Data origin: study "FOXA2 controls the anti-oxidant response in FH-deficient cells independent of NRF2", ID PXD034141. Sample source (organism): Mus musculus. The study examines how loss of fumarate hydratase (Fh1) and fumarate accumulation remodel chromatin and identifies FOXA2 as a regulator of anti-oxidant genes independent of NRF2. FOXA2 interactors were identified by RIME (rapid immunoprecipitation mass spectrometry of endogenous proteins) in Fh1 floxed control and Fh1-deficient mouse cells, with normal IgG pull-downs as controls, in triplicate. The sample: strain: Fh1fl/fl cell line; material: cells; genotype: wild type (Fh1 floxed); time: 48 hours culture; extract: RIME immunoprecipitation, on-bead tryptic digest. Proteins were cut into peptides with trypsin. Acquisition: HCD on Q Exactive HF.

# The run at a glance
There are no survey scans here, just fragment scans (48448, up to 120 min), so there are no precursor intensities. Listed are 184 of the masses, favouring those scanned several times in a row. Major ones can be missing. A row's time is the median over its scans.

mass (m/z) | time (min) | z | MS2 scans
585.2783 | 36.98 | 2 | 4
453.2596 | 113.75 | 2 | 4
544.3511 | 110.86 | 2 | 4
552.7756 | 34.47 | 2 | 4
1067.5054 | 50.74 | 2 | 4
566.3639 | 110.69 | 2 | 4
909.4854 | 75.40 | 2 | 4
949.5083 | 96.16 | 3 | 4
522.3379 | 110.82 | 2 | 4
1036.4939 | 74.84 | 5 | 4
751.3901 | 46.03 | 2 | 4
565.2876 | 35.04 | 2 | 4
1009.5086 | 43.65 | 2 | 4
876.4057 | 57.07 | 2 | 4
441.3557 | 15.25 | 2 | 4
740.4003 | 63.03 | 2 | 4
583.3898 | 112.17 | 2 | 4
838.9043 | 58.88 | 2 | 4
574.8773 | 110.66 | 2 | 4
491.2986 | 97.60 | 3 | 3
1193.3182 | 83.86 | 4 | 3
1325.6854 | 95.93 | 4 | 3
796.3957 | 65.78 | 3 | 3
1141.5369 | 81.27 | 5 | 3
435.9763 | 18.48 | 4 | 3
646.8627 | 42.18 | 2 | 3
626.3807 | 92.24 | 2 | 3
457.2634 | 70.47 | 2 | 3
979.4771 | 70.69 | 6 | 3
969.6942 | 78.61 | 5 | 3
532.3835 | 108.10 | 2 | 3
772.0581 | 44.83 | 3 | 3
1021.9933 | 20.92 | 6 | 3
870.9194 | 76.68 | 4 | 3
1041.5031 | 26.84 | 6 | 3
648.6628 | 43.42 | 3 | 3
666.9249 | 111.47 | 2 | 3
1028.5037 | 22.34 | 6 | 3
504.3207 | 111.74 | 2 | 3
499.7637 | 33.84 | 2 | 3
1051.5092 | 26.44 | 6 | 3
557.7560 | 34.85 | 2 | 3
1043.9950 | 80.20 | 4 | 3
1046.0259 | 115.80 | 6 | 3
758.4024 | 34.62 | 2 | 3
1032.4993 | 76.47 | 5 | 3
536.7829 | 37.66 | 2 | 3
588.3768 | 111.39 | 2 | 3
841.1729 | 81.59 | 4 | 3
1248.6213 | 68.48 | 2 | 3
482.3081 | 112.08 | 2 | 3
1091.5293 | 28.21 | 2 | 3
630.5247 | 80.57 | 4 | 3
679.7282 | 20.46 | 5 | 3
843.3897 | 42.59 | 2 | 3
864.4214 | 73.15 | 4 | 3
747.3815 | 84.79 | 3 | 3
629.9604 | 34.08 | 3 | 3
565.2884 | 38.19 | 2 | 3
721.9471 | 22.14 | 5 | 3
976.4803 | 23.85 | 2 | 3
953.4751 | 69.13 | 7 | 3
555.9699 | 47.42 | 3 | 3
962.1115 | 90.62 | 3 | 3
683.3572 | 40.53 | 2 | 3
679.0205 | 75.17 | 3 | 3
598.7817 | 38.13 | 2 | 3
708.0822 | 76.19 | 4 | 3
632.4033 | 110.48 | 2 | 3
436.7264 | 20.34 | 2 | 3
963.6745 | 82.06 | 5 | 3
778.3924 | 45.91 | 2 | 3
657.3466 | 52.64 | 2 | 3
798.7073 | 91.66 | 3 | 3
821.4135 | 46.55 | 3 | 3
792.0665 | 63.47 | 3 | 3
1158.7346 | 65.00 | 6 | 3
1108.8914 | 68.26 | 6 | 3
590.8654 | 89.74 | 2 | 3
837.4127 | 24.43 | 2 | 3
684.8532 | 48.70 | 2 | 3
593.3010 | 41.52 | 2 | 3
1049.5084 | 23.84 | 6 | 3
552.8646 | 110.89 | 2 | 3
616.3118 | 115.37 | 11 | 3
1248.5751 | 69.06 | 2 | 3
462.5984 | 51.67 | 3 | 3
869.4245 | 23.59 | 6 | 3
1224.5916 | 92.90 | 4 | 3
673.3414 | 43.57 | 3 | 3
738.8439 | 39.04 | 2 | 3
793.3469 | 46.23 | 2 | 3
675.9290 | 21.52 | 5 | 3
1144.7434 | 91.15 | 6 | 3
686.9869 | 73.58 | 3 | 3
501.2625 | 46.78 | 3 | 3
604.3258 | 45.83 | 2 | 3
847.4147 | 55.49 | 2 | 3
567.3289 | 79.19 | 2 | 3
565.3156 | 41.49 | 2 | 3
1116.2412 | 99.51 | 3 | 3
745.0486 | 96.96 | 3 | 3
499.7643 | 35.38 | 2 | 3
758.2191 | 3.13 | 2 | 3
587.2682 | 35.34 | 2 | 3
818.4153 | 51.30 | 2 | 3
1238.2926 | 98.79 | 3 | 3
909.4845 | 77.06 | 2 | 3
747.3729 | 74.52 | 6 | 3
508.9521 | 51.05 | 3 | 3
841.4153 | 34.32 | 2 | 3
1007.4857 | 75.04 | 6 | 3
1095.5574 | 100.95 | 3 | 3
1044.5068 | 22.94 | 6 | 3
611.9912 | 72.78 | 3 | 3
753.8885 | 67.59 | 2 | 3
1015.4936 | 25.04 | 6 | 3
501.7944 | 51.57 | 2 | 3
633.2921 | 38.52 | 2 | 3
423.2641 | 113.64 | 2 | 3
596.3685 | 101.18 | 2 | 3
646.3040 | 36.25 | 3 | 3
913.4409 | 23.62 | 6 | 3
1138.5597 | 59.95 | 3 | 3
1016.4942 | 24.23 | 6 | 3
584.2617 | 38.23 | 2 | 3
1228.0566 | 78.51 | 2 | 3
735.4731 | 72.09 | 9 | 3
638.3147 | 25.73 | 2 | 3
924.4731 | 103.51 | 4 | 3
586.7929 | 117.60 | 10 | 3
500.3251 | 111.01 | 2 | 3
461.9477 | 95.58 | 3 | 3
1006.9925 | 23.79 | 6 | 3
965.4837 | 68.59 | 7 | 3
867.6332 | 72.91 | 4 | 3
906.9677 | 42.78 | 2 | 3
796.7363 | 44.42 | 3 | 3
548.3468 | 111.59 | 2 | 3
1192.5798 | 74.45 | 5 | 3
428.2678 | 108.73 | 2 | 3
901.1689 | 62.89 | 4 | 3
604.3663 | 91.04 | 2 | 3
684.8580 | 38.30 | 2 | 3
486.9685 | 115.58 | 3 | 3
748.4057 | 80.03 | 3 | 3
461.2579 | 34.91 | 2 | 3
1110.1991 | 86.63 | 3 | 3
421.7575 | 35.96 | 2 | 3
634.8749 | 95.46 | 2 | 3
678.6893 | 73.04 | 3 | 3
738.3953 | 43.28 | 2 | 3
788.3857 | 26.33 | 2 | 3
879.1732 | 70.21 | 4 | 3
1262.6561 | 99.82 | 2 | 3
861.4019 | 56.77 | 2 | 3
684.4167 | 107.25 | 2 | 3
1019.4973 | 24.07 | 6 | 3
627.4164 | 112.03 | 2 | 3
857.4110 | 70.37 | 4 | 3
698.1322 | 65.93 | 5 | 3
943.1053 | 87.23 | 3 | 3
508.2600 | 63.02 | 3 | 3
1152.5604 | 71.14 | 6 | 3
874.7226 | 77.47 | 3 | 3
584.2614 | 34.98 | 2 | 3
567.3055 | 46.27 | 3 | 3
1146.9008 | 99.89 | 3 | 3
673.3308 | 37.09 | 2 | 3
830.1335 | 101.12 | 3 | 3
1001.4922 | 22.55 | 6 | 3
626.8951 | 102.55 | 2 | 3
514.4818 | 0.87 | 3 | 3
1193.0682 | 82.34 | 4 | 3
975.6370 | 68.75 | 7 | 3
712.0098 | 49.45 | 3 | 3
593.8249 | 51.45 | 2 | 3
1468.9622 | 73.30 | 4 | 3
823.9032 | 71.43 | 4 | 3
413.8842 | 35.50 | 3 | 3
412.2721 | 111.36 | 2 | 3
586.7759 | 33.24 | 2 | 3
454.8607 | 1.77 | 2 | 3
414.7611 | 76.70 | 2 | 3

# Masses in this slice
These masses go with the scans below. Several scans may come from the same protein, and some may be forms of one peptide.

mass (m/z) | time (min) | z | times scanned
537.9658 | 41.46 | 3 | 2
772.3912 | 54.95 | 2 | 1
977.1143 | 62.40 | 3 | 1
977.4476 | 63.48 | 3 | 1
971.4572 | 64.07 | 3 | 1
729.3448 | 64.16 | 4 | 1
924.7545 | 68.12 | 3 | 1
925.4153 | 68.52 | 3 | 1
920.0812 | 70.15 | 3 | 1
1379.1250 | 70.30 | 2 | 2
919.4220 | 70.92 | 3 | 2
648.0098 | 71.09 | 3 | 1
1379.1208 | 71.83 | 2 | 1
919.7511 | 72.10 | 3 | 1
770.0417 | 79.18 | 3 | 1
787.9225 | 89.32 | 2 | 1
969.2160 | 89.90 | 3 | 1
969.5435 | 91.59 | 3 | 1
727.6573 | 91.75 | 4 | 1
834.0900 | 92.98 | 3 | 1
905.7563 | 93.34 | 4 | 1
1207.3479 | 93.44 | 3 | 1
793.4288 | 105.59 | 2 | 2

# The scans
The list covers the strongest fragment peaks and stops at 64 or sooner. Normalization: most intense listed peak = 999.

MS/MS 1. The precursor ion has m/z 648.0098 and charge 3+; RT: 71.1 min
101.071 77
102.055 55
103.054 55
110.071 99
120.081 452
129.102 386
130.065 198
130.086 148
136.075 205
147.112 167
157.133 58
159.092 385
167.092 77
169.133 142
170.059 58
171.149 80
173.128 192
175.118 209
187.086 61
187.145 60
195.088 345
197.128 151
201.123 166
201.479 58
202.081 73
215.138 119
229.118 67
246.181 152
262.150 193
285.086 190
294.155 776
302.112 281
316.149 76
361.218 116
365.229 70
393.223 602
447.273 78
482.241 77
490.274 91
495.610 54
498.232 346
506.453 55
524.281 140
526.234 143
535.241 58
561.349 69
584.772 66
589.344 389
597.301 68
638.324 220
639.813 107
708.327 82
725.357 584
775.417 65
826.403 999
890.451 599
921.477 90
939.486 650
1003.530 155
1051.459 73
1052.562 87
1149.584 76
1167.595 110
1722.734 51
Marked peaks:
826.40 → y7
294.16 → b3
939.49 → y8
393.22 → b4
890.45 → b8
725.36 → y6
589.34 → b6
159.09 → immonium W
498.23 → int PVWD
195.09 → b2
302.11 → int WD
638.32 → y5
175.12 → y1
136.08 → immonium Y
262.15 → y2
201.12 → int DI-CO
1003.53 → b9
197.13 → int VP
169.13 → int VP-CO
524.28 → y4
215.14 → int LT
361.22 → y3
1167.60 → y10
110.07 → immonium H
490.27 → b5
921.48 → y8-H2O
1052.56 → y9
708.33 → y6-NH3
167.09 → a2
1149.58 → y10-H2O
202.08 → int SN
365.23 → a4
561.35 → a6
229.12 → int DI
775.42 → b7
187.15 → int LT-CO
Hits:
1) GHVVPVWDILTSNYVSR - confident

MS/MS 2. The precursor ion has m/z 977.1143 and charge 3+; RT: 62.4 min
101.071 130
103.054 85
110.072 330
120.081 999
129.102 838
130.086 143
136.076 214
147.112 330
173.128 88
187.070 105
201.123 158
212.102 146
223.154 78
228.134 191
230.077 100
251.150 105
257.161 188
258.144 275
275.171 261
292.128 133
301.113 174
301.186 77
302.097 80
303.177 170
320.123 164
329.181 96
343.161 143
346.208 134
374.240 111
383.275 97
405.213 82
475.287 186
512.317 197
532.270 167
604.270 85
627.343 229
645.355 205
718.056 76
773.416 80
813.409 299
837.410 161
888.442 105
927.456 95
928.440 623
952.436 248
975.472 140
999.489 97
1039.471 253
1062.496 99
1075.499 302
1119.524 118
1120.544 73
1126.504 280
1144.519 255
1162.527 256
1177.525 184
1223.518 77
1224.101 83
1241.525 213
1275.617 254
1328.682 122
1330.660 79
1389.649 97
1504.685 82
Marked peaks:
120.08 → immonium F
129.10 → y1-H2O
928.44 → b8
147.11 → y1
1075.50 → b9
813.41 → b7
1126.50 → y10
258.14 → y2-NH3
275.17 → y2
1162.53 → b10
1144.52 → b10-H2O
1275.62 → b11
1039.47 → y9
952.44 → y8
627.34 → b5
1241.53 → y11
512.32 → b4
228.13 → int LN
257.16 → y2-H2O
475.29 → y4
1177.53 → y11-CH4SO
301.11 → int NDA
837.41 → y7
201.12 → int SL
343.16 → int LND
130.09 → y1-NH3
975.47 → y9-CH4SO
101.07 → immonium Q
374.24 → y3
888.44 → y8-CH4SO
187.07 → int GE
230.08 → int ND
1062.50 → y10-CH4SO
383.28 → b3
1389.65 → b12
329.18 → int QTV
173.13 → int SL-CO
1504.69 → b13
302.10 → int EDG
773.42 → y7-CH4SO
1223.52 → y11-H2O
Hits:
1) RLLEDGEDFSLNDALDSSN[Deamidated]SM[Oxidation]QTVQK - fairly confident

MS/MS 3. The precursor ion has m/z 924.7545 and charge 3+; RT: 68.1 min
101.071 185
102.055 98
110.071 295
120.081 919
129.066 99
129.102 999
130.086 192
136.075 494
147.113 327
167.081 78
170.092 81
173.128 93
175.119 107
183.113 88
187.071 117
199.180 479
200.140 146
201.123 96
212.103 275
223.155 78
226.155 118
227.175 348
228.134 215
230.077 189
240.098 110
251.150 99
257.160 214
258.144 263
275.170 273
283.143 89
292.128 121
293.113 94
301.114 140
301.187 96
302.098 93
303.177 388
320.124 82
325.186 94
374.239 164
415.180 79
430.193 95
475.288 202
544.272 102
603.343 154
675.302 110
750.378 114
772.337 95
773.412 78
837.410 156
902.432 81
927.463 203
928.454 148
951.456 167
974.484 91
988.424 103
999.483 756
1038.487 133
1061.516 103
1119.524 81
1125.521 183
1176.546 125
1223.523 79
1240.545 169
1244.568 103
Relative to scan 2, this peptide measures about 157.08 Da lighter. The peaks in common include scan 2's y1, y2, y3, y4 and y7.
Marked peaks:
129.10 → y1-H2O
120.08 → immonium F
199.18 → a2
227.18 → b2
147.11 → y1
275.17 → y2
258.14 → y2-NH3
257.16 → y2-H2O
475.29 → y4
130.09 → y1-NH3
101.07 → immonium Q
1125.52 → y10
1240.55 → y11
951.46 → y8
374.24 → y3
837.41 → y7
603.34 → y5
301.11 → int NDA
1038.49 → y9
1176.55 → y11-CH4SO
750.38 → y6
988.42 → b9-H2O
1061.52 → y10-CH4SO
102.06 → immonium E
430.19 → int SLND
772.34 → b7
302.10 → int EDG
974.48 → y9-CH4SO
1119.52 → b10
415.18 → int LEDG
1223.52 → y11-NH3
773.41 → y7-CH4SO
Hits:
1) LLEDGEDFSLNDALDSSNSM[Oxidation]QTVQK - confident

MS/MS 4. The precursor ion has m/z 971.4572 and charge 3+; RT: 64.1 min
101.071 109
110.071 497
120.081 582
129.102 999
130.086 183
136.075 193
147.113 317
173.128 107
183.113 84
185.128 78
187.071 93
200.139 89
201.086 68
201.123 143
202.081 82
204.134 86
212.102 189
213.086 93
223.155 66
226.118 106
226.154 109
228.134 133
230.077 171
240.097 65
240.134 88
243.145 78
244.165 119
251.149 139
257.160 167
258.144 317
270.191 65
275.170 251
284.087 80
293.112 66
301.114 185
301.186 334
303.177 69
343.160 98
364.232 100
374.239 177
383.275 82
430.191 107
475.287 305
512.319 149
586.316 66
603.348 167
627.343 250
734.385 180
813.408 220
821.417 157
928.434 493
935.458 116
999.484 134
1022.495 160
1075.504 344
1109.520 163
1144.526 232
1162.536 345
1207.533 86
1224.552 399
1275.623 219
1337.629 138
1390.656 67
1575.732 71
Relative to scan 2, this peptide measures about 16.97 Da lighter. The peaks in common include scan 2's b8, b9, b10, b11, y1, y2, y3 and y4. Shifted by that mass: scan 2's y8 to 935.46, y9 to 1022.50, y10 to 1109.52, y11 to 1224.55.
Marked peaks:
129.10 → y1-H2O
120.08 → immonium F
928.43 → b8
1224.55 → y11
1162.54 → b10
1075.50 → b9
258.14 → y2-NH3
147.11 → y1
475.29 → y4
275.17 → y2
627.34 → b5
1144.53 → b10-H2O
813.41 → b7
1275.62 → b11
301.11 → int NDA
130.09 → y1-NH3
734.39 → y6
374.24 → y3
230.08 → int ND
603.35 → y5
257.16 → y2-H2O
1109.52 → y10
1022.50 → y9
821.42 → y7
512.32 → b4
201.12 → int SL
1337.63 → y12
228.13 → int LN
935.46 → y8
101.07 → immonium Q
430.19 → int SLND
173.13 → int SL-CO
343.16 → int LND
187.07 → int GE
200.14 → int LN-CO
1207.53 → y11-NH3
183.11 → int SL-H2O
202.08 → int SN
383.28 → b3
185.13 → int AL
1575.73 → b14
1390.66 → y13-H2O
586.32 → y5-NH3
270.19 → b2
Hits:
1) RLLEDGEDFSLNDALDSSNSMQTVQK - confident

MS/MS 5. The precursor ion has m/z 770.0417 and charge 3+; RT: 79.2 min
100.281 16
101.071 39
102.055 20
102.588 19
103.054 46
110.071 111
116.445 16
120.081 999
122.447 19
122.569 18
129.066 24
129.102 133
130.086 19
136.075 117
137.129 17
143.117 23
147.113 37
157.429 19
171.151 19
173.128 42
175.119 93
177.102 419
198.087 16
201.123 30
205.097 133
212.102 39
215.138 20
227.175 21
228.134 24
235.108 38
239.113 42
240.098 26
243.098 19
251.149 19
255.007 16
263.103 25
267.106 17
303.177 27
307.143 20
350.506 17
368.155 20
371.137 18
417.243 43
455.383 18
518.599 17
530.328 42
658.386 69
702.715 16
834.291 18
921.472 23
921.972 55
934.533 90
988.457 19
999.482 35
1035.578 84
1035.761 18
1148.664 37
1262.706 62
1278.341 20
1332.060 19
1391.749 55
Marked peaks:
120.08 → immonium F
177.10 → a2
205.10 → b2
136.08 → immonium Y
110.07 → immonium H
175.12 → y1
934.53 → y7
1035.58 → y8
658.39 → y5
1262.71 → y10
1391.75 → y11
417.24 → y3
239.11 → int TH
530.33 → y4
101.07 → immonium Q
235.11 → int FD-CO
1148.66 → y9
263.10 → int FD
228.13 → int NL
921.47 → y15^2
227.18 → int LL
215.14 → int LT
368.16 → int THE
102.06 → immonium E
267.11 → int HE
Hits:
1) GFFDPN[Deamidated]THENLTYLQLLQ[Deamidated]R - fairly confident

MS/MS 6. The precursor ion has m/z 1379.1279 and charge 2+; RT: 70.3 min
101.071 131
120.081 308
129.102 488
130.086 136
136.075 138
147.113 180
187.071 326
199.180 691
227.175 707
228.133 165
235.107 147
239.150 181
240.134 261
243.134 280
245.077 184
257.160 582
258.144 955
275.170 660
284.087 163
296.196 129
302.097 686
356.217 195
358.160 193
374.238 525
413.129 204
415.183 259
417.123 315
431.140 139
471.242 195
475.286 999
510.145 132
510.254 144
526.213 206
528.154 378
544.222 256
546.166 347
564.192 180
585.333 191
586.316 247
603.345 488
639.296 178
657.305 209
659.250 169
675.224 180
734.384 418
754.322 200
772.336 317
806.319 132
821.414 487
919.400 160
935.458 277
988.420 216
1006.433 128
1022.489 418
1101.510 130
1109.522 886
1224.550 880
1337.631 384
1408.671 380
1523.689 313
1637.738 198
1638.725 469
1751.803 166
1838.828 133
Against scan 3, the neutral mass is about 15.00 Da lighter. Recurring here: that scan's b2, b7, y1, y2, y3, y4 and y5.
Marked peaks:
475.29 → y4
258.14 → y2-NH3
1109.52 → y10
1224.55 → y11
227.18 → b2
199.18 → a2
302.10 → int EDG
275.17 → y2
257.16 → y2-H2O
374.24 → y3
129.10 → y1-H2O
603.35 → y5
821.41 → y7
1638.73 → y15
734.38 → y6
1022.49 → y9
1337.63 → y12
1408.67 → y13
187.07 → int GE
772.34 → b7
417.12 → int DGED
1523.69 → y14
120.08 → immonium F
243.13 → int LE
935.46 → y8
415.18 → int LEDG
586.32 → y5-NH3
988.42 → b9-H2O
657.31 → b6
754.32 → b7-H2O
471.24 → b4
356.22 → b3
358.16 → int LED
585.33 → y5-H2O
245.08 → int ED
147.11 → y1
639.30 → b6-H2O
1751.80 → y16
228.13 → int VQ
284.09 → int EDG-H2O
919.40 → b8
235.11 → int FS
510.25 → b5-H2O
431.14 → int EDGE
130.09 → y1-NH3
1838.83 → y17
101.07 → immonium Q
1101.51 → b10-H2O
1006.43 → b9
Hits:
1) LLEDGEDFSLN[Deamidated]DALDSSNSMQTVQK - fairly confident

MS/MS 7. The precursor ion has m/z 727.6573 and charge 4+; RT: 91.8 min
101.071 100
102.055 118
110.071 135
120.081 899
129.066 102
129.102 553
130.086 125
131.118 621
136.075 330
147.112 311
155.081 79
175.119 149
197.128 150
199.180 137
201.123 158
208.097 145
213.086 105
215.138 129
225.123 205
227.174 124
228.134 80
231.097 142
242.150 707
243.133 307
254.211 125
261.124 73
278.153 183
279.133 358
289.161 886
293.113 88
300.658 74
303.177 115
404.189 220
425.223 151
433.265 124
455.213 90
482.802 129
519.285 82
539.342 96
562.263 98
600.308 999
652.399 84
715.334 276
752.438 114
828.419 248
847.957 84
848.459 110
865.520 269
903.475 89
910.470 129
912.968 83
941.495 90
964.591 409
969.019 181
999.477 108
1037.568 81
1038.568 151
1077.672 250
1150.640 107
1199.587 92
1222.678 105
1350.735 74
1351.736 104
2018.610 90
Marked peaks:
600.31 → y5
120.08 → immonium F
289.16 → y2
129.10 → a2
964.59 → b10
243.13 → int LE
715.33 → y6
865.52 → b9
1077.67 → b11
828.42 → y7
404.19 → y3
225.12 → int LE-H2O
197.13 → int PV
175.12 → y1
199.18 → int LL-CO
482.80 → b10^2
215.14 → int LE-CO
227.17 → int LL
433.27 → b9^2
102.06 → immonium E
752.44 → b8
213.09 → int DP
101.07 → immonium Q
539.34 → b11^2
941.50 → y8
155.08 → int PG
300.66 → y5^2
Hits:
1) GVLRPGTALVLLEAQAATGFIIDPVN[Deamidated]NR as its M+1 isotope - fairly confident

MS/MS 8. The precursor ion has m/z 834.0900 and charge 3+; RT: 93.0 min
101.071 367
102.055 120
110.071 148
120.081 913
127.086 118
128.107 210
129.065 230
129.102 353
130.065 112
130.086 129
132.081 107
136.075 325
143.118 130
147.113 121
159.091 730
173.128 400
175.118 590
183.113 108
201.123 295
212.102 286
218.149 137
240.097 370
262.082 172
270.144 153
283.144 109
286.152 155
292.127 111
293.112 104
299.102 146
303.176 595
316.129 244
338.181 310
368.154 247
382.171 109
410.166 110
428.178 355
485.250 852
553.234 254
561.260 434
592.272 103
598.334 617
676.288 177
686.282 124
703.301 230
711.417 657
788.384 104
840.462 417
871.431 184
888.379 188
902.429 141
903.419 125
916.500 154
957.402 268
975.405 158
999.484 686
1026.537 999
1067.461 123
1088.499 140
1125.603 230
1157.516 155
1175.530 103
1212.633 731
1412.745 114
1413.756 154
Marked peaks:
1026.54 → y7
120.08 → immonium F
485.25 → y3
1212.63 → y9
159.09 → immonium W
711.42 → y5
598.33 → y4
175.12 → y1
840.46 → y6
173.13 → a2
101.07 → immonium Q
428.18 → int PGTGD
136.08 → immonium Y
338.18 → y2
201.12 → b2
316.13 → int WE
1125.60 → y8
1157.52 → b12-H2O
286.15 → int VW
1413.76 → y11 13C
1088.50 → b11
903.42 → b9
102.06 → immonium E
1412.75 → y11
183.11 → b2-H2O
1175.53 → b12
Hits:
1) VTPGTGDFQGQSISVWELLFYR - confident

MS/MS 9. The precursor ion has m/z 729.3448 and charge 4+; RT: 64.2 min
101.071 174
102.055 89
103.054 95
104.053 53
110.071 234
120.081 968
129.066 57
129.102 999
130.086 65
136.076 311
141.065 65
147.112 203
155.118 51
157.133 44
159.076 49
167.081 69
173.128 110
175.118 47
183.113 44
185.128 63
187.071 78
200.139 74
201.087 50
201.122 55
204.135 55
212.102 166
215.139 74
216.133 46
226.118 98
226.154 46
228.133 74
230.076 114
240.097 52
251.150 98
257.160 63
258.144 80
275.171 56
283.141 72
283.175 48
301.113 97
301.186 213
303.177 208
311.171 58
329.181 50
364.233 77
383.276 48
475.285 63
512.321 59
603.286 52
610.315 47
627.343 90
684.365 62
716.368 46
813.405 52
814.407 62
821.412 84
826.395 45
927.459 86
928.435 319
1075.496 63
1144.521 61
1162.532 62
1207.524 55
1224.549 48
Marked peaks:
129.10 → y1-H2O
120.08 → immonium F
928.44 → b8
147.11 → y1
101.07 → immonium Q
301.11 → int NDA
627.34 → b5
102.06 → immonium E
821.41 → y7
258.14 → y2-NH3
130.09 → y1-NH3
257.16 → y2-H2O
1075.50 → b9
475.29 → y4
814.41 → b7 13C
684.37 → b6
1162.53 → b10
1144.52 → b10-H2O
512.32 → b4
311.17 → int QTV-H2O
275.17 → y2
1207.52 → y11-NH3
104.05 → immonium M
813.41 → b7
329.18 → int QTV
1224.55 → y11
383.28 → b3
610.32 → b5-NH3
716.37 → y6-H2O
Hits:
1) RLLEDGEDFSLNDALDSSNSMQTVQK as its M+2 isotope - fairly confident
2) RLLEDGEDFSLN[Deamidated]DALDSSNSMQTVQK as its M+1 isotope - doubtful

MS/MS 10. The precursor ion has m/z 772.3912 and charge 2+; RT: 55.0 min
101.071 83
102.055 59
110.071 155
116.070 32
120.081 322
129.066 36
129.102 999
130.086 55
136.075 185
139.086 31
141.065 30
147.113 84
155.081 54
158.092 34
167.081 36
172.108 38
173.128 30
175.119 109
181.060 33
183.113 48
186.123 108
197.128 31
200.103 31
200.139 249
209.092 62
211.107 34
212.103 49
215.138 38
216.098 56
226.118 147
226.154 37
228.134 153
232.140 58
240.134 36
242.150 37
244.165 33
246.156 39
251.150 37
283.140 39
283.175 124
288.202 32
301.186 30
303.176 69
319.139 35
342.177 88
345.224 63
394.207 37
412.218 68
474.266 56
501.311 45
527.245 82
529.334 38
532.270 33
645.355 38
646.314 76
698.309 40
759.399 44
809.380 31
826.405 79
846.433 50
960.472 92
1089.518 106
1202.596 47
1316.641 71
Marked peaks:
200.14 → a2
228.13 → b2
175.12 → y1
1089.52 → y10
960.47 → y9
342.18 → b3
646.31 → y6
1316.64 → y12
102.06 → immonium E
474.27 → y4
846.43 → y8
1202.60 → y11
759.40 → y7
246.16 → y2
211.11 → b2-NH3
158.09 → y1-NH3
Hits:
1) NINLENSLGDVEAR - confident

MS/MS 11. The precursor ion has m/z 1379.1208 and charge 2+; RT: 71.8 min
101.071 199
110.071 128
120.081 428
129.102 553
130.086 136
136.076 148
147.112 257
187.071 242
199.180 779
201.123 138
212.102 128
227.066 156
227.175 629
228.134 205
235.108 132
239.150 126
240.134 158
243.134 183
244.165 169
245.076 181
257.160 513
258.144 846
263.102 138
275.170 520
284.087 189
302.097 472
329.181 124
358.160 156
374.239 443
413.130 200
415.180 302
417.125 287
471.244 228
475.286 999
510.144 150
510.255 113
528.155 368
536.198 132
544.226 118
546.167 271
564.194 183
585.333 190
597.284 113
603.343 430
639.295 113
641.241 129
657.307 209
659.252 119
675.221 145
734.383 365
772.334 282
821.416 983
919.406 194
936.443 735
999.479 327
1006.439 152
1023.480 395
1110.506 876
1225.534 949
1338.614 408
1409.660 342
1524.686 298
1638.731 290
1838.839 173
Same precursor as scan 6, but 2 min later. A modification may sit on another residue here, which would move the fragments between the two sites. Shared peaks include scan 6's y2, y3, y4, y5, y6, y7, y15 and y17.
Marked peaks:
475.29 → y4
821.42 → y7
1225.53 → y11
1110.51 → y10
258.14 → y2-NH3
199.18 → a2
936.44 → y8
227.18 → b2
129.10 → y1-H2O
275.17 → y2
257.16 → y2-H2O
302.10 → int EDG
374.24 → y3
603.34 → y5
120.08 → immonium F
1338.61 → y12
1023.48 → y9
734.38 → y6
1409.66 → y13
415.18 → int LEDG
1524.69 → y14
1638.73 → y15
417.13 → int DGED
772.33 → b7
147.11 → y1
187.07 → int GE
471.24 → b4
657.31 → b6
228.13 → int LN
101.07 → immonium Q
919.41 → b8
585.33 → y5-H2O
284.09 → int EDG-H2O
243.13 → int LE
245.08 → int ED
1838.84 → y17
358.16 → int LED
227.07 → int ED-H2O
1006.44 → b9
201.12 → int SL
263.10 → int DF
130.09 → y1-NH3
235.11 → int FS
329.18 → int QTV
639.30 → b6-H2O
510.26 → b5-H2O
Hits:
1) LLEDGEDFSLNDALDSSN[Deamidated]SMQTVQK - confident

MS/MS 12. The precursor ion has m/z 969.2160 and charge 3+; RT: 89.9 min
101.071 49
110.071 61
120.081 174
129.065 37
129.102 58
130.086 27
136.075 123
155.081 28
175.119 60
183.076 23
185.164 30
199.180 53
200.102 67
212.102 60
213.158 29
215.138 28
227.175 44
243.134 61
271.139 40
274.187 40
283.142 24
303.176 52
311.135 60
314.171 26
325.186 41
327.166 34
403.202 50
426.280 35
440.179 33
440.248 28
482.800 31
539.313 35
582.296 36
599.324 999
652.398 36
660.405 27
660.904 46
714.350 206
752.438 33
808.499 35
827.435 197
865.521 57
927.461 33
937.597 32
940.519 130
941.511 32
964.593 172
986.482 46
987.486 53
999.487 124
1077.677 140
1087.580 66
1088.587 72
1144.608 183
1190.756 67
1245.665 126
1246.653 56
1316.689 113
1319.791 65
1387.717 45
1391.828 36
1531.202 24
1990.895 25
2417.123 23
Marked peaks:
599.32 → y5
714.35 → y6
827.44 → y7
1144.61 → y10
120.08 → immonium F
964.59 → b10
1077.68 → b11
940.52 → y8
1245.67 → y11
1316.69 → y12
1088.59 → y9 13C
200.10 → int AQ
1190.76 → b12
1087.58 → y9
1319.79 → b13
243.13 → int LE
175.12 → y1
129.10 → a2
865.52 → b9
199.18 → int LL-CO
403.20 → y3
101.07 → immonium Q
1387.72 → y13
227.18 → int LL
271.14 → int AQA
582.30 → y5-NH3
426.28 → b4
539.31 → int PGTALV
327.17 → int PGTA
752.44 → b8
482.80 → b10^2
185.16 → int VL-CO
213.16 → int VL
215.14 → int LE-CO
440.25 → int PGTAL
155.08 → int PG
660.41 → b13^2
314.17 → int LEA
Hits:
1) GVLRPGTALVLLEAQAATGFIIDPVNNR - confident

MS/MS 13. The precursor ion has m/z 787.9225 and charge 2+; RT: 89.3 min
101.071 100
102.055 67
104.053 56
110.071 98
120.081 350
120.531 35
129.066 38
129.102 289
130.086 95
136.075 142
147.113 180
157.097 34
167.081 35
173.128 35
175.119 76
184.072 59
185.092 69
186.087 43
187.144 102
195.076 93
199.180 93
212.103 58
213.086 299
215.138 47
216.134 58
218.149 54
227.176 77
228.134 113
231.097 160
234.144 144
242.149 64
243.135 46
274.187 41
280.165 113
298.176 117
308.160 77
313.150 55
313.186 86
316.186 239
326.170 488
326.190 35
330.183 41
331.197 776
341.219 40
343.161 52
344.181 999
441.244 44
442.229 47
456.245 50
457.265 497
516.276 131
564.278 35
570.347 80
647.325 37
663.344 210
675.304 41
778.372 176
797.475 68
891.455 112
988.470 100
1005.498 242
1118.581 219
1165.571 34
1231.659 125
Marked peaks:
344.18 → b3
331.20 → y3
457.27 → b4
326.17 → b3-H2O
120.08 → immonium F
213.09 → b2-H2O
129.10 → y1-H2O
1005.50 → y9
316.19 → a3
1118.58 → y10
663.34 → y6
147.11 → y1
778.37 → y7
231.10 → b2
234.14 → y2
516.28 → y5
1231.66 → y11
228.13 → int LN
891.46 → y8
187.14 → int TI-CO
988.47 → y9-NH3
101.07 → immonium Q
130.09 → y1-NH3
199.18 → int IL-CO
313.19 → y3-H2O
570.35 → b5
227.18 → int IL
185.09 → int PS
797.48 → b7
102.06 → a1
216.13 → y2-H2O
313.15 → int QPS
343.16 → int NLD
456.25 → int LNLD
442.23 → y4-NH3
215.14 → int TI
441.24 → y4-H2O
186.09 → int GQ
341.22 → int LLN
167.08 → int PS-H2O
157.10 → int PS-CO
Hits:
1) [Acetyl]-STILLNLDFGQPSK - confident

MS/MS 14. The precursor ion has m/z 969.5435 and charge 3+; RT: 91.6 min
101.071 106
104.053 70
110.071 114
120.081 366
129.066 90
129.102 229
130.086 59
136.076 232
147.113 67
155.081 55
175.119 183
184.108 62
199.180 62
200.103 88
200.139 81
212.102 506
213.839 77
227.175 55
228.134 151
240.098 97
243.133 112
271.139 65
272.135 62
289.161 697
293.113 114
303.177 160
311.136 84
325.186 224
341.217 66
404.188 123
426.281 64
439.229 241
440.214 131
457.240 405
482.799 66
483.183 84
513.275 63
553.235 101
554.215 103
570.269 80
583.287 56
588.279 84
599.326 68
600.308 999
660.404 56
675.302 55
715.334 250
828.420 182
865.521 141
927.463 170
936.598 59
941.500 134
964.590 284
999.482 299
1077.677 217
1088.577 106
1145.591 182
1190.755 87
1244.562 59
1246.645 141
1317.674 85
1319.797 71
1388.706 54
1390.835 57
Compared with scan 12, the neutral mass is about 0.98 Da heavier. Recurring here: scan 12's b9, b10, b10^2, b11, b12, b13, b13^2 and y1. Shifted by that mass: that scan's y3 to 404.19, y5 to 600.31, y6 to 715.33, y7 to 828.42, y8 to 941.50.
Marked peaks:
600.31 → y5
289.16 → y2
120.08 → immonium F
964.59 → b10
715.33 → y6
129.10 → a2
1077.68 → b11
175.12 → y1
1145.59 → y10
828.42 → y7
865.52 → b9
1246.65 → y11
941.50 → y8
404.19 → y3
243.13 → int LE
1088.58 → y9
101.07 → immonium Q
200.10 → int AQ
1190.76 → b12
1317.67 → y12
1319.80 → b13
482.80 → b10^2
271.14 → int AQA
426.28 → b4
272.14 → y2-NH3
199.18 → int LL-CO
936.60 → a10
1390.84 → b14
583.29 → y5-NH3
660.40 → b13^2
155.08 → int PG
227.18 → int LL
1388.71 → y13
Hits:
1) GVLRPGTALVLLEAQAATGFIIDPVN[Deamidated]NR - confident

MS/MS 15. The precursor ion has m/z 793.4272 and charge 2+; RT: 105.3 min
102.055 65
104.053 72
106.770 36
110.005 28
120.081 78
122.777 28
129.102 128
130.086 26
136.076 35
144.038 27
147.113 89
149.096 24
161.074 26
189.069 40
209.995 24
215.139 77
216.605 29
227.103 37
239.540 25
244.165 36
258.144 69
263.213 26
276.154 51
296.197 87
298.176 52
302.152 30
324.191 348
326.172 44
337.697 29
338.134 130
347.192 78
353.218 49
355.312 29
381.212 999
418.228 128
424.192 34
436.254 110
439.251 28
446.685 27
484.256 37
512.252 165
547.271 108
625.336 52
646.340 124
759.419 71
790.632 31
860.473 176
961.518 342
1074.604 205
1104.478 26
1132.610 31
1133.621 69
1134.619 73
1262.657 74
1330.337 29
Marked peaks:
381.21 → b4
324.19 → b3
961.52 → y9
1074.60 → y10
860.47 → y8
512.25 → b5
418.23 → y4
129.10 → y1-H2O
646.34 → y6
547.27 → y5
147.11 → y1
296.20 → a3
347.19 → y3
215.14 → int LT
1262.66 → y12
104.05 → immonium M
759.42 → y7
258.14 → y2-H2O
102.06 → immonium E
625.34 → b6
276.15 → y2
353.22 → a4
189.07 → int GM
484.26 → a5
302.15 → int IGM
161.07 → int GM-CO
130.09 → y1-NH3
Hits:
1) [Gln->pyro-Glu]-QVIGMLTTLVEAAEK - confident

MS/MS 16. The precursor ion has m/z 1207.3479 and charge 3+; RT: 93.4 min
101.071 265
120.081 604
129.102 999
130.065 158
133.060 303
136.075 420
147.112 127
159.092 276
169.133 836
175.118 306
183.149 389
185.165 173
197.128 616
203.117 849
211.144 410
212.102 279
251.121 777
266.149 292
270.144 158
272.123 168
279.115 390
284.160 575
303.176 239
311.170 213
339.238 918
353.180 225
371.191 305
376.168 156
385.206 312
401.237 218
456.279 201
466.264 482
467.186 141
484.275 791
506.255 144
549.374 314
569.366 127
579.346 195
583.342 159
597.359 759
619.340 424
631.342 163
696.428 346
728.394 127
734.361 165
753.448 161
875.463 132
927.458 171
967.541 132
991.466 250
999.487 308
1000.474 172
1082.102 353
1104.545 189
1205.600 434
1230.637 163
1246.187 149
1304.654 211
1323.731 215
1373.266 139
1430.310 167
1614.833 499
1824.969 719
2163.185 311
Marked peaks:
339.24 → int PIK
484.28 → int PVSSL
251.12 → a2
597.36 → int PVSSLI
1824.97 → y16
120.08 → immonium F
284.16 → int PVS
1614.83 → y14
1205.60 → y10
619.34 → y5
279.12 → b2
1082.10 → y19^2
549.37 → int PIKPL
385.21 → int GVDL
2163.19 → y19
175.12 → y1
371.19 → int LQE
266.15 → int PVS-H2O
101.07 → immonium Q
991.47 → y8
353.18 → int LQE-H2O
401.24 → int SSLI
1323.73 → y24^2
311.17 → int PNV
1304.65 → y11
1104.55 → y9
272.12 → int GVD
734.36 → y6
376.17 → b3
506.26 → y4
1373.27 → y25^2
875.46 → b8
Hits:
1) FMPVSSLIVGVDLVPIKPLPNVVTLQEDITTER - fairly confident

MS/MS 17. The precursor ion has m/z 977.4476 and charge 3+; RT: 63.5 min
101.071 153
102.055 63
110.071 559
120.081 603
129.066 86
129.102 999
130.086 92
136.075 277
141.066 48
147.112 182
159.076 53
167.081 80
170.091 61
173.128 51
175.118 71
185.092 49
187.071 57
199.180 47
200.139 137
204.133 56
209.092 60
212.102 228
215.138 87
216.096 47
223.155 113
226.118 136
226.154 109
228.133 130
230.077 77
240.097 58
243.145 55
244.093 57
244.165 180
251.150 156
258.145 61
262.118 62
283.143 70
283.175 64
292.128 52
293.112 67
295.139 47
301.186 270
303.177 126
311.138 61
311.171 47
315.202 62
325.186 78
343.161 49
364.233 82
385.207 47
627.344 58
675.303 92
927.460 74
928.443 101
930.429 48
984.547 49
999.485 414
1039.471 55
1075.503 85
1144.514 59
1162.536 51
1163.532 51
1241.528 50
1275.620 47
Marked peaks:
129.10 → y1-H2O
120.08 → immonium F
147.11 → y1
101.07 → immonium Q
928.44 → b8
130.09 → y1-NH3
1075.50 → b9
102.06 → immonium E
258.15 → y2-NH3
627.34 → b5
1039.47 → y9
1163.53 → b10 13C
1162.54 → b10
1241.53 → y11
1275.62 → b11
Hits:
1) RLLEDGEDFSLNDALDSSN[Deamidated]SM[Oxidation]QTVQK as its M+1 isotope - tentative
2) RLLEDGEDFSLN[Deamidated]DALDSSNSM[Oxidation]QTVQ[Deamidated]K - doubtful
3) RLLEDGEDFSLN[Deamidated]DALDSSN[Deamidated]SM[Oxidation]QTVQK - doubtful
4) RLLEDGEDFSLN[Deamidated]DALDSSNSM[Oxidation]Q[Deamidated]TVQK - doubtful

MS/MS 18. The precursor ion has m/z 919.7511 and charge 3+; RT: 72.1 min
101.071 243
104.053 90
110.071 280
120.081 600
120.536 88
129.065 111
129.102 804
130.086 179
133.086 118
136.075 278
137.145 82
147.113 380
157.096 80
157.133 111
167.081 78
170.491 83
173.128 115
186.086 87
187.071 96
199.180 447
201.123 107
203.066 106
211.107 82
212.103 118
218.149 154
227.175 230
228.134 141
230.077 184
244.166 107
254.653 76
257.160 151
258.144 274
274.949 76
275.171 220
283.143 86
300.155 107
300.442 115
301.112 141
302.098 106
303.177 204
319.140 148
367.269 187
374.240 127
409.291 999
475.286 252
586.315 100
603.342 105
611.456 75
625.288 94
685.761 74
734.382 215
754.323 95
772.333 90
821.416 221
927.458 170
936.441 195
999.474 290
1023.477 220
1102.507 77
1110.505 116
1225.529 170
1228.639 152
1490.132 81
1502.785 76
The same neutral mass as scan 11, in a different charge state and at about the same time. Shared peaks include that scan's y4, y5, y6, y7, y8, y9, y10 and y11.
Marked peaks:
129.10 → y1-H2O
120.08 → immonium F
199.18 → a2
147.11 → y1
258.14 → y2-NH3
475.29 → y4
101.07 → immonium Q
227.18 → b2
821.42 → y7
1023.48 → y9
275.17 → y2
734.38 → y6
936.44 → y8
130.09 → y1-NH3
1225.53 → y11
257.16 → y2-H2O
301.11 → int NDA
374.24 → y3
1110.51 → y10
300.16 → int DAL
302.10 → int EDG
603.34 → y5
586.32 → y5-NH3
754.32 → b7-H2O
104.05 → immonium M
772.33 → b7
Hits:
1) LLEDGEDFSLNDALDSSN[Deamidated]SMQTVQK - confident

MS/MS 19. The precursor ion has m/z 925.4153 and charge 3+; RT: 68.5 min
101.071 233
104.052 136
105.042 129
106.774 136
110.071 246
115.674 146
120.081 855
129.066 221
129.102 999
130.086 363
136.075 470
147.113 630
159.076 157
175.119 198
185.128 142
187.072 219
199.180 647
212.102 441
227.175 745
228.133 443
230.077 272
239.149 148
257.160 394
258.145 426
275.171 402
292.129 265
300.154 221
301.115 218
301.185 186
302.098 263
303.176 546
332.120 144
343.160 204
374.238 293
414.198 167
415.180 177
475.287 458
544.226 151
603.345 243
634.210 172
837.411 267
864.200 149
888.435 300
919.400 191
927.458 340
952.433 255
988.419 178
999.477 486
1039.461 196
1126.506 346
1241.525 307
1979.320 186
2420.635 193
Marked peaks:
129.10 → y1-H2O
120.08 → immonium F
227.18 → b2
199.18 → a2
147.11 → y1
475.29 → y4
228.13 → int LN
258.15 → y2-NH3
275.17 → y2
257.16 → y2-H2O
130.09 → y1-NH3
1126.51 → y10
1241.53 → y11
888.44 → y8-CH4SO
374.24 → y3
230.08 → int ND
837.41 → y7
302.10 → int EDG
952.43 → y8
603.35 → y5
101.07 → immonium Q
300.15 → int DAL
187.07 → int GE
301.12 → int NDA
343.16 → int LND
1039.46 → y9
919.40 → b8
988.42 → b9-H2O
415.18 → int LEDG
414.20 → int LNDA
159.08 → int GE-CO
185.13 → int AL
104.05 → immonium M
Hits:
1) LLEDGEDFSLNDALDSSN[Deamidated]SM[Oxidation]QTVQK as its M+1 isotope - leaning
2) LLEDGEDFSLN[Deamidated]DALDSSN[Deamidated]SM[Oxidation]QTVQK - doubtful

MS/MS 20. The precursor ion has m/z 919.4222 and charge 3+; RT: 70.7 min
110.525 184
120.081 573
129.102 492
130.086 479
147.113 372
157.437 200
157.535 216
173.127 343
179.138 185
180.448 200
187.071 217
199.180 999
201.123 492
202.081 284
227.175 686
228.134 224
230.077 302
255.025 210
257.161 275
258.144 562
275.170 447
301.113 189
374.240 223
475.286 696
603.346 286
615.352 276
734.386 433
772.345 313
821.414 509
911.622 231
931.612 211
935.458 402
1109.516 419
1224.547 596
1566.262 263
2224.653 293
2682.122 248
Against scan 11, the neutral mass is about 0.98 Da lighter. Shared peaks include scan 11's b2, y1, y2, y3, y4, y5, y6 and y7. Moved by the same mass: that scan's y8 to 935.46, y10 to 1109.52, y11 to 1224.55.
Marked peaks:
199.18 → a2
475.29 → y4
227.18 → b2
1224.55 → y11
120.08 → immonium F
258.14 → y2-NH3
821.41 → y7
129.10 → y1-H2O
201.12 → int SL
130.09 → y1-NH3
275.17 → y2
734.39 → y6
1109.52 → y10
935.46 → y8
147.11 → y1
173.13 → int SL-CO
230.08 → int ND
603.35 → y5
202.08 → int SN
257.16 → y2-H2O
228.13 → int LN
374.24 → y3
187.07 → int GE
301.11 → int NDA
Hits:
1) LLEDGEDFSLNDALDSSNSMQTVQK - confident

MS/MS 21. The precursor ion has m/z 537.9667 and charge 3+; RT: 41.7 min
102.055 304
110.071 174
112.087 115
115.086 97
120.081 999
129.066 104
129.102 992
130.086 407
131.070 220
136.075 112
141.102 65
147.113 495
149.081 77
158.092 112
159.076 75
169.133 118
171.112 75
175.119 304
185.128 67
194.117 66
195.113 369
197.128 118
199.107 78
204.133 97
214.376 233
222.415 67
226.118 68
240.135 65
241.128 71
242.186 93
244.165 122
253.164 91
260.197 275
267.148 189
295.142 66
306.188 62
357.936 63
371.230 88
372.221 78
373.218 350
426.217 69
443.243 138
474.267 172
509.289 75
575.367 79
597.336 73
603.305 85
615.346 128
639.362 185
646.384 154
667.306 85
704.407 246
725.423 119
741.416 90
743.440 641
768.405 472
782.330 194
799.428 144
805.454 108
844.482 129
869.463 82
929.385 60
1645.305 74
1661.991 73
Marked peaks:
129.10 → y1-H2O
743.44 → y7
147.11 → y1
130.09 → y1-NH3
102.06 → immonium E
260.20 → y2
267.15 → y5^2
646.38 → y6
725.42 → y7-H2O
242.19 → y2-H2O
741.42 → b7
371.23 → int LEK
869.46 → b8
372.22 → y7^2
185.13 → b2
Hits:
1) LALEKGEQPISADLK - confident

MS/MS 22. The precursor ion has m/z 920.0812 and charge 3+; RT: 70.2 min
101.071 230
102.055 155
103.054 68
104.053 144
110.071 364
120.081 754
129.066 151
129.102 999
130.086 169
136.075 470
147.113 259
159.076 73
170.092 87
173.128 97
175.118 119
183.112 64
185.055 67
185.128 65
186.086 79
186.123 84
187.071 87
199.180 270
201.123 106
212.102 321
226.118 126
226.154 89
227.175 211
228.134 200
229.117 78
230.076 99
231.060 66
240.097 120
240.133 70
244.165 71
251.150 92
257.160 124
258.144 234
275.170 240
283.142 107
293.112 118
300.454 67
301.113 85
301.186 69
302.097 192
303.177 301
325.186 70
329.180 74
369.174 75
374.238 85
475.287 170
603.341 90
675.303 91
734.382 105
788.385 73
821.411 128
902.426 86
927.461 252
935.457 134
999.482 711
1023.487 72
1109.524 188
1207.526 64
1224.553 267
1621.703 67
Marked peaks:
129.10 → y1-H2O
120.08 → immonium F
199.18 → a2
1224.55 → y11
147.11 → y1
275.17 → y2
258.14 → y2-NH3
101.07 → immonium Q
227.18 → b2
302.10 → int EDG
1109.52 → y10
475.29 → y4
130.09 → y1-NH3
102.06 → immonium E
104.05 → immonium M
935.46 → y8
821.41 → y7
257.16 → y2-H2O
734.38 → y6
603.34 → y5
374.24 → y3
329.18 → int QTV
1621.70 → y15-NH3
1207.53 → y11-NH3
Hits:
1) LLEDGEDFSLN[Deamidated]DALDSSNSMQTVQK as its M+1 isotope - fairly confident

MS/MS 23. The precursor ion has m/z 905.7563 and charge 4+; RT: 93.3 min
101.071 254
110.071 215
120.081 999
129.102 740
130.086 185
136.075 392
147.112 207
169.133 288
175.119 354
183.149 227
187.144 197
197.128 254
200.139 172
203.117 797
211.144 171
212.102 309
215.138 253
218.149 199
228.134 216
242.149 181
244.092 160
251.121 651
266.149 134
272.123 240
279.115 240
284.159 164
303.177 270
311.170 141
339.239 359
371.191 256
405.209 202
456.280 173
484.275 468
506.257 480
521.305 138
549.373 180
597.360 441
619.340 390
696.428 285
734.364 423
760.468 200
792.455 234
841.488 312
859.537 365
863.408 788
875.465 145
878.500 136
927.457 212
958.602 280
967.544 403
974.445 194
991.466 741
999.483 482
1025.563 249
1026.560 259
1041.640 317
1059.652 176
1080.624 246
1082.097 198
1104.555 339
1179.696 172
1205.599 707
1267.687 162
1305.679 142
The same neutral mass as scan 16, in a different charge state and at about the same time. The peaks in common include that scan's y1, y4, y5, y6, y8, y9, y10 and y19^2.
Marked peaks:
120.08 → immonium F
863.41 → y7
991.47 → y8
1205.60 → y10
251.12 → a2
506.26 → y4
484.28 → int PVSSL
597.36 → int PVSSLI
734.36 → y6
619.34 → y5
339.24 → int PIK
175.12 → y1
1104.56 → y9
371.19 → int LQE
101.07 → immonium Q
279.12 → b2
272.12 → int GVD
792.46 → y21^3
405.21 → y3
1082.10 → y19^2
974.45 → y8-NH3
549.37 → int PIKPL
284.16 → int PVS
875.47 → b8
311.17 → int PNV
521.31 → int PLPNV
266.15 → int PVS-H2O
Hits:
1) FMPVSSLIVGVDLVPIKPLPNVVTLQEDITTER - fairly confident

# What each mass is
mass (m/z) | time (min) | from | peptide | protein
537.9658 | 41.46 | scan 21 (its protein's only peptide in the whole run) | LALEKGEQPISADLK | Sos2 (rests on one peptide)
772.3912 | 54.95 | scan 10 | NINLENSLGDVEAR | Krt18 (or a close relative)
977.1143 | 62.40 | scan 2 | RLLEDGEDFSLNDALDSSN[Deamidated]SM[Oxidation]QTVQK | Krt18 (or a close relative)
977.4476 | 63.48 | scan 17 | RLLEDGEDFSLNDALDSSN[Deamidated]SM[Oxidation]QTVQK as its M+1 isotope (modification uncertain) | Krt18 (or a close relative)
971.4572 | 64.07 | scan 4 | RLLEDGEDFSLNDALDSSNSMQTVQK | Krt18 (or a close relative)
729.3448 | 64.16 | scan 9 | RLLEDGEDFSLNDALDSSNSMQTVQK as its M+2 isotope | Krt18 (or a close relative)
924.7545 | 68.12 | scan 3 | LLEDGEDFSLNDALDSSNSM[Oxidation]QTVQK | Krt18 (or a close relative)
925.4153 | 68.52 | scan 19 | LLEDGEDFSLNDALDSSN[Deamidated]SM[Oxidation]QTVQK as its M+1 isotope (uncertain) | Krt18 (or a close relative)
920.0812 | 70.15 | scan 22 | LLEDGEDFSLN[Deamidated]DALDSSNSMQTVQK as its M+1 isotope | Krt18 (or a close relative)
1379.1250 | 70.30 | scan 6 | LLEDGEDFSLN[Deamidated]DALDSSNSMQTVQK | Krt18 (or a close relative)
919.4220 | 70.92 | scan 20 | LLEDGEDFSLNDALDSSNSMQTVQK | Krt18 (or a close relative)
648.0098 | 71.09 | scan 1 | GHVVPVWDILTSNYVSR | Eppk1
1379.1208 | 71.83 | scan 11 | LLEDGEDFSLNDALDSSN[Deamidated]SMQTVQK | Krt18 (or a close relative)
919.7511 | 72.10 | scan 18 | LLEDGEDFSLNDALDSSN[Deamidated]SMQTVQK | Krt18 (or a close relative)
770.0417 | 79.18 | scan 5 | GFFDPN[Deamidated]THENLTYLQLLQ[Deamidated]R | Eppk1
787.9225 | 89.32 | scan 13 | [Acetyl]-STILLNLDFGQPSK | Isg20l2
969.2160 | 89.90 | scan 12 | GVLRPGTALVLLEAQAATGFIIDPVNNR | Eppk1
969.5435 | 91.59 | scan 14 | GVLRPGTALVLLEAQAATGFIIDPVN[Deamidated]NR | Eppk1
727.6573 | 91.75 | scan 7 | GVLRPGTALVLLEAQAATGFIIDPVN[Deamidated]NR as its M+1 isotope | Eppk1
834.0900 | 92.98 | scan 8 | VTPGTGDFQGQSISVWELLFYR | Eppk1
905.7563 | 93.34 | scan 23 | FMPVSSLIVGVDLVPIKPLPNVVTLQEDITTER | Ftsj3
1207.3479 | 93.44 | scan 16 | FMPVSSLIVGVDLVPIKPLPNVVTLQEDITTER | Ftsj3
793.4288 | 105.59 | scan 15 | [Gln->pyro-Glu]-QVIGMLTTLVEAAEK | Eppk1

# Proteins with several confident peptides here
- Scans 1, 5, 7, 8, 12, 14 and 15: 5 peptides of Epiplakin (Eppk1, Q8R0W0). These scans cover residues 1508-1522, 2260-2287, 2448-2469, 6136-6152 and 6513-6531 of its 6548 residues.
- Scans 2, 3, 4, 6, 9, 10, 11, 17, 18, 19, 20 and 22: 3 peptides of Keratin, type I cytoskeletal 18 (Krt18, P05784). These scans cover residues 310-323 and 375-400 of its 423 residues.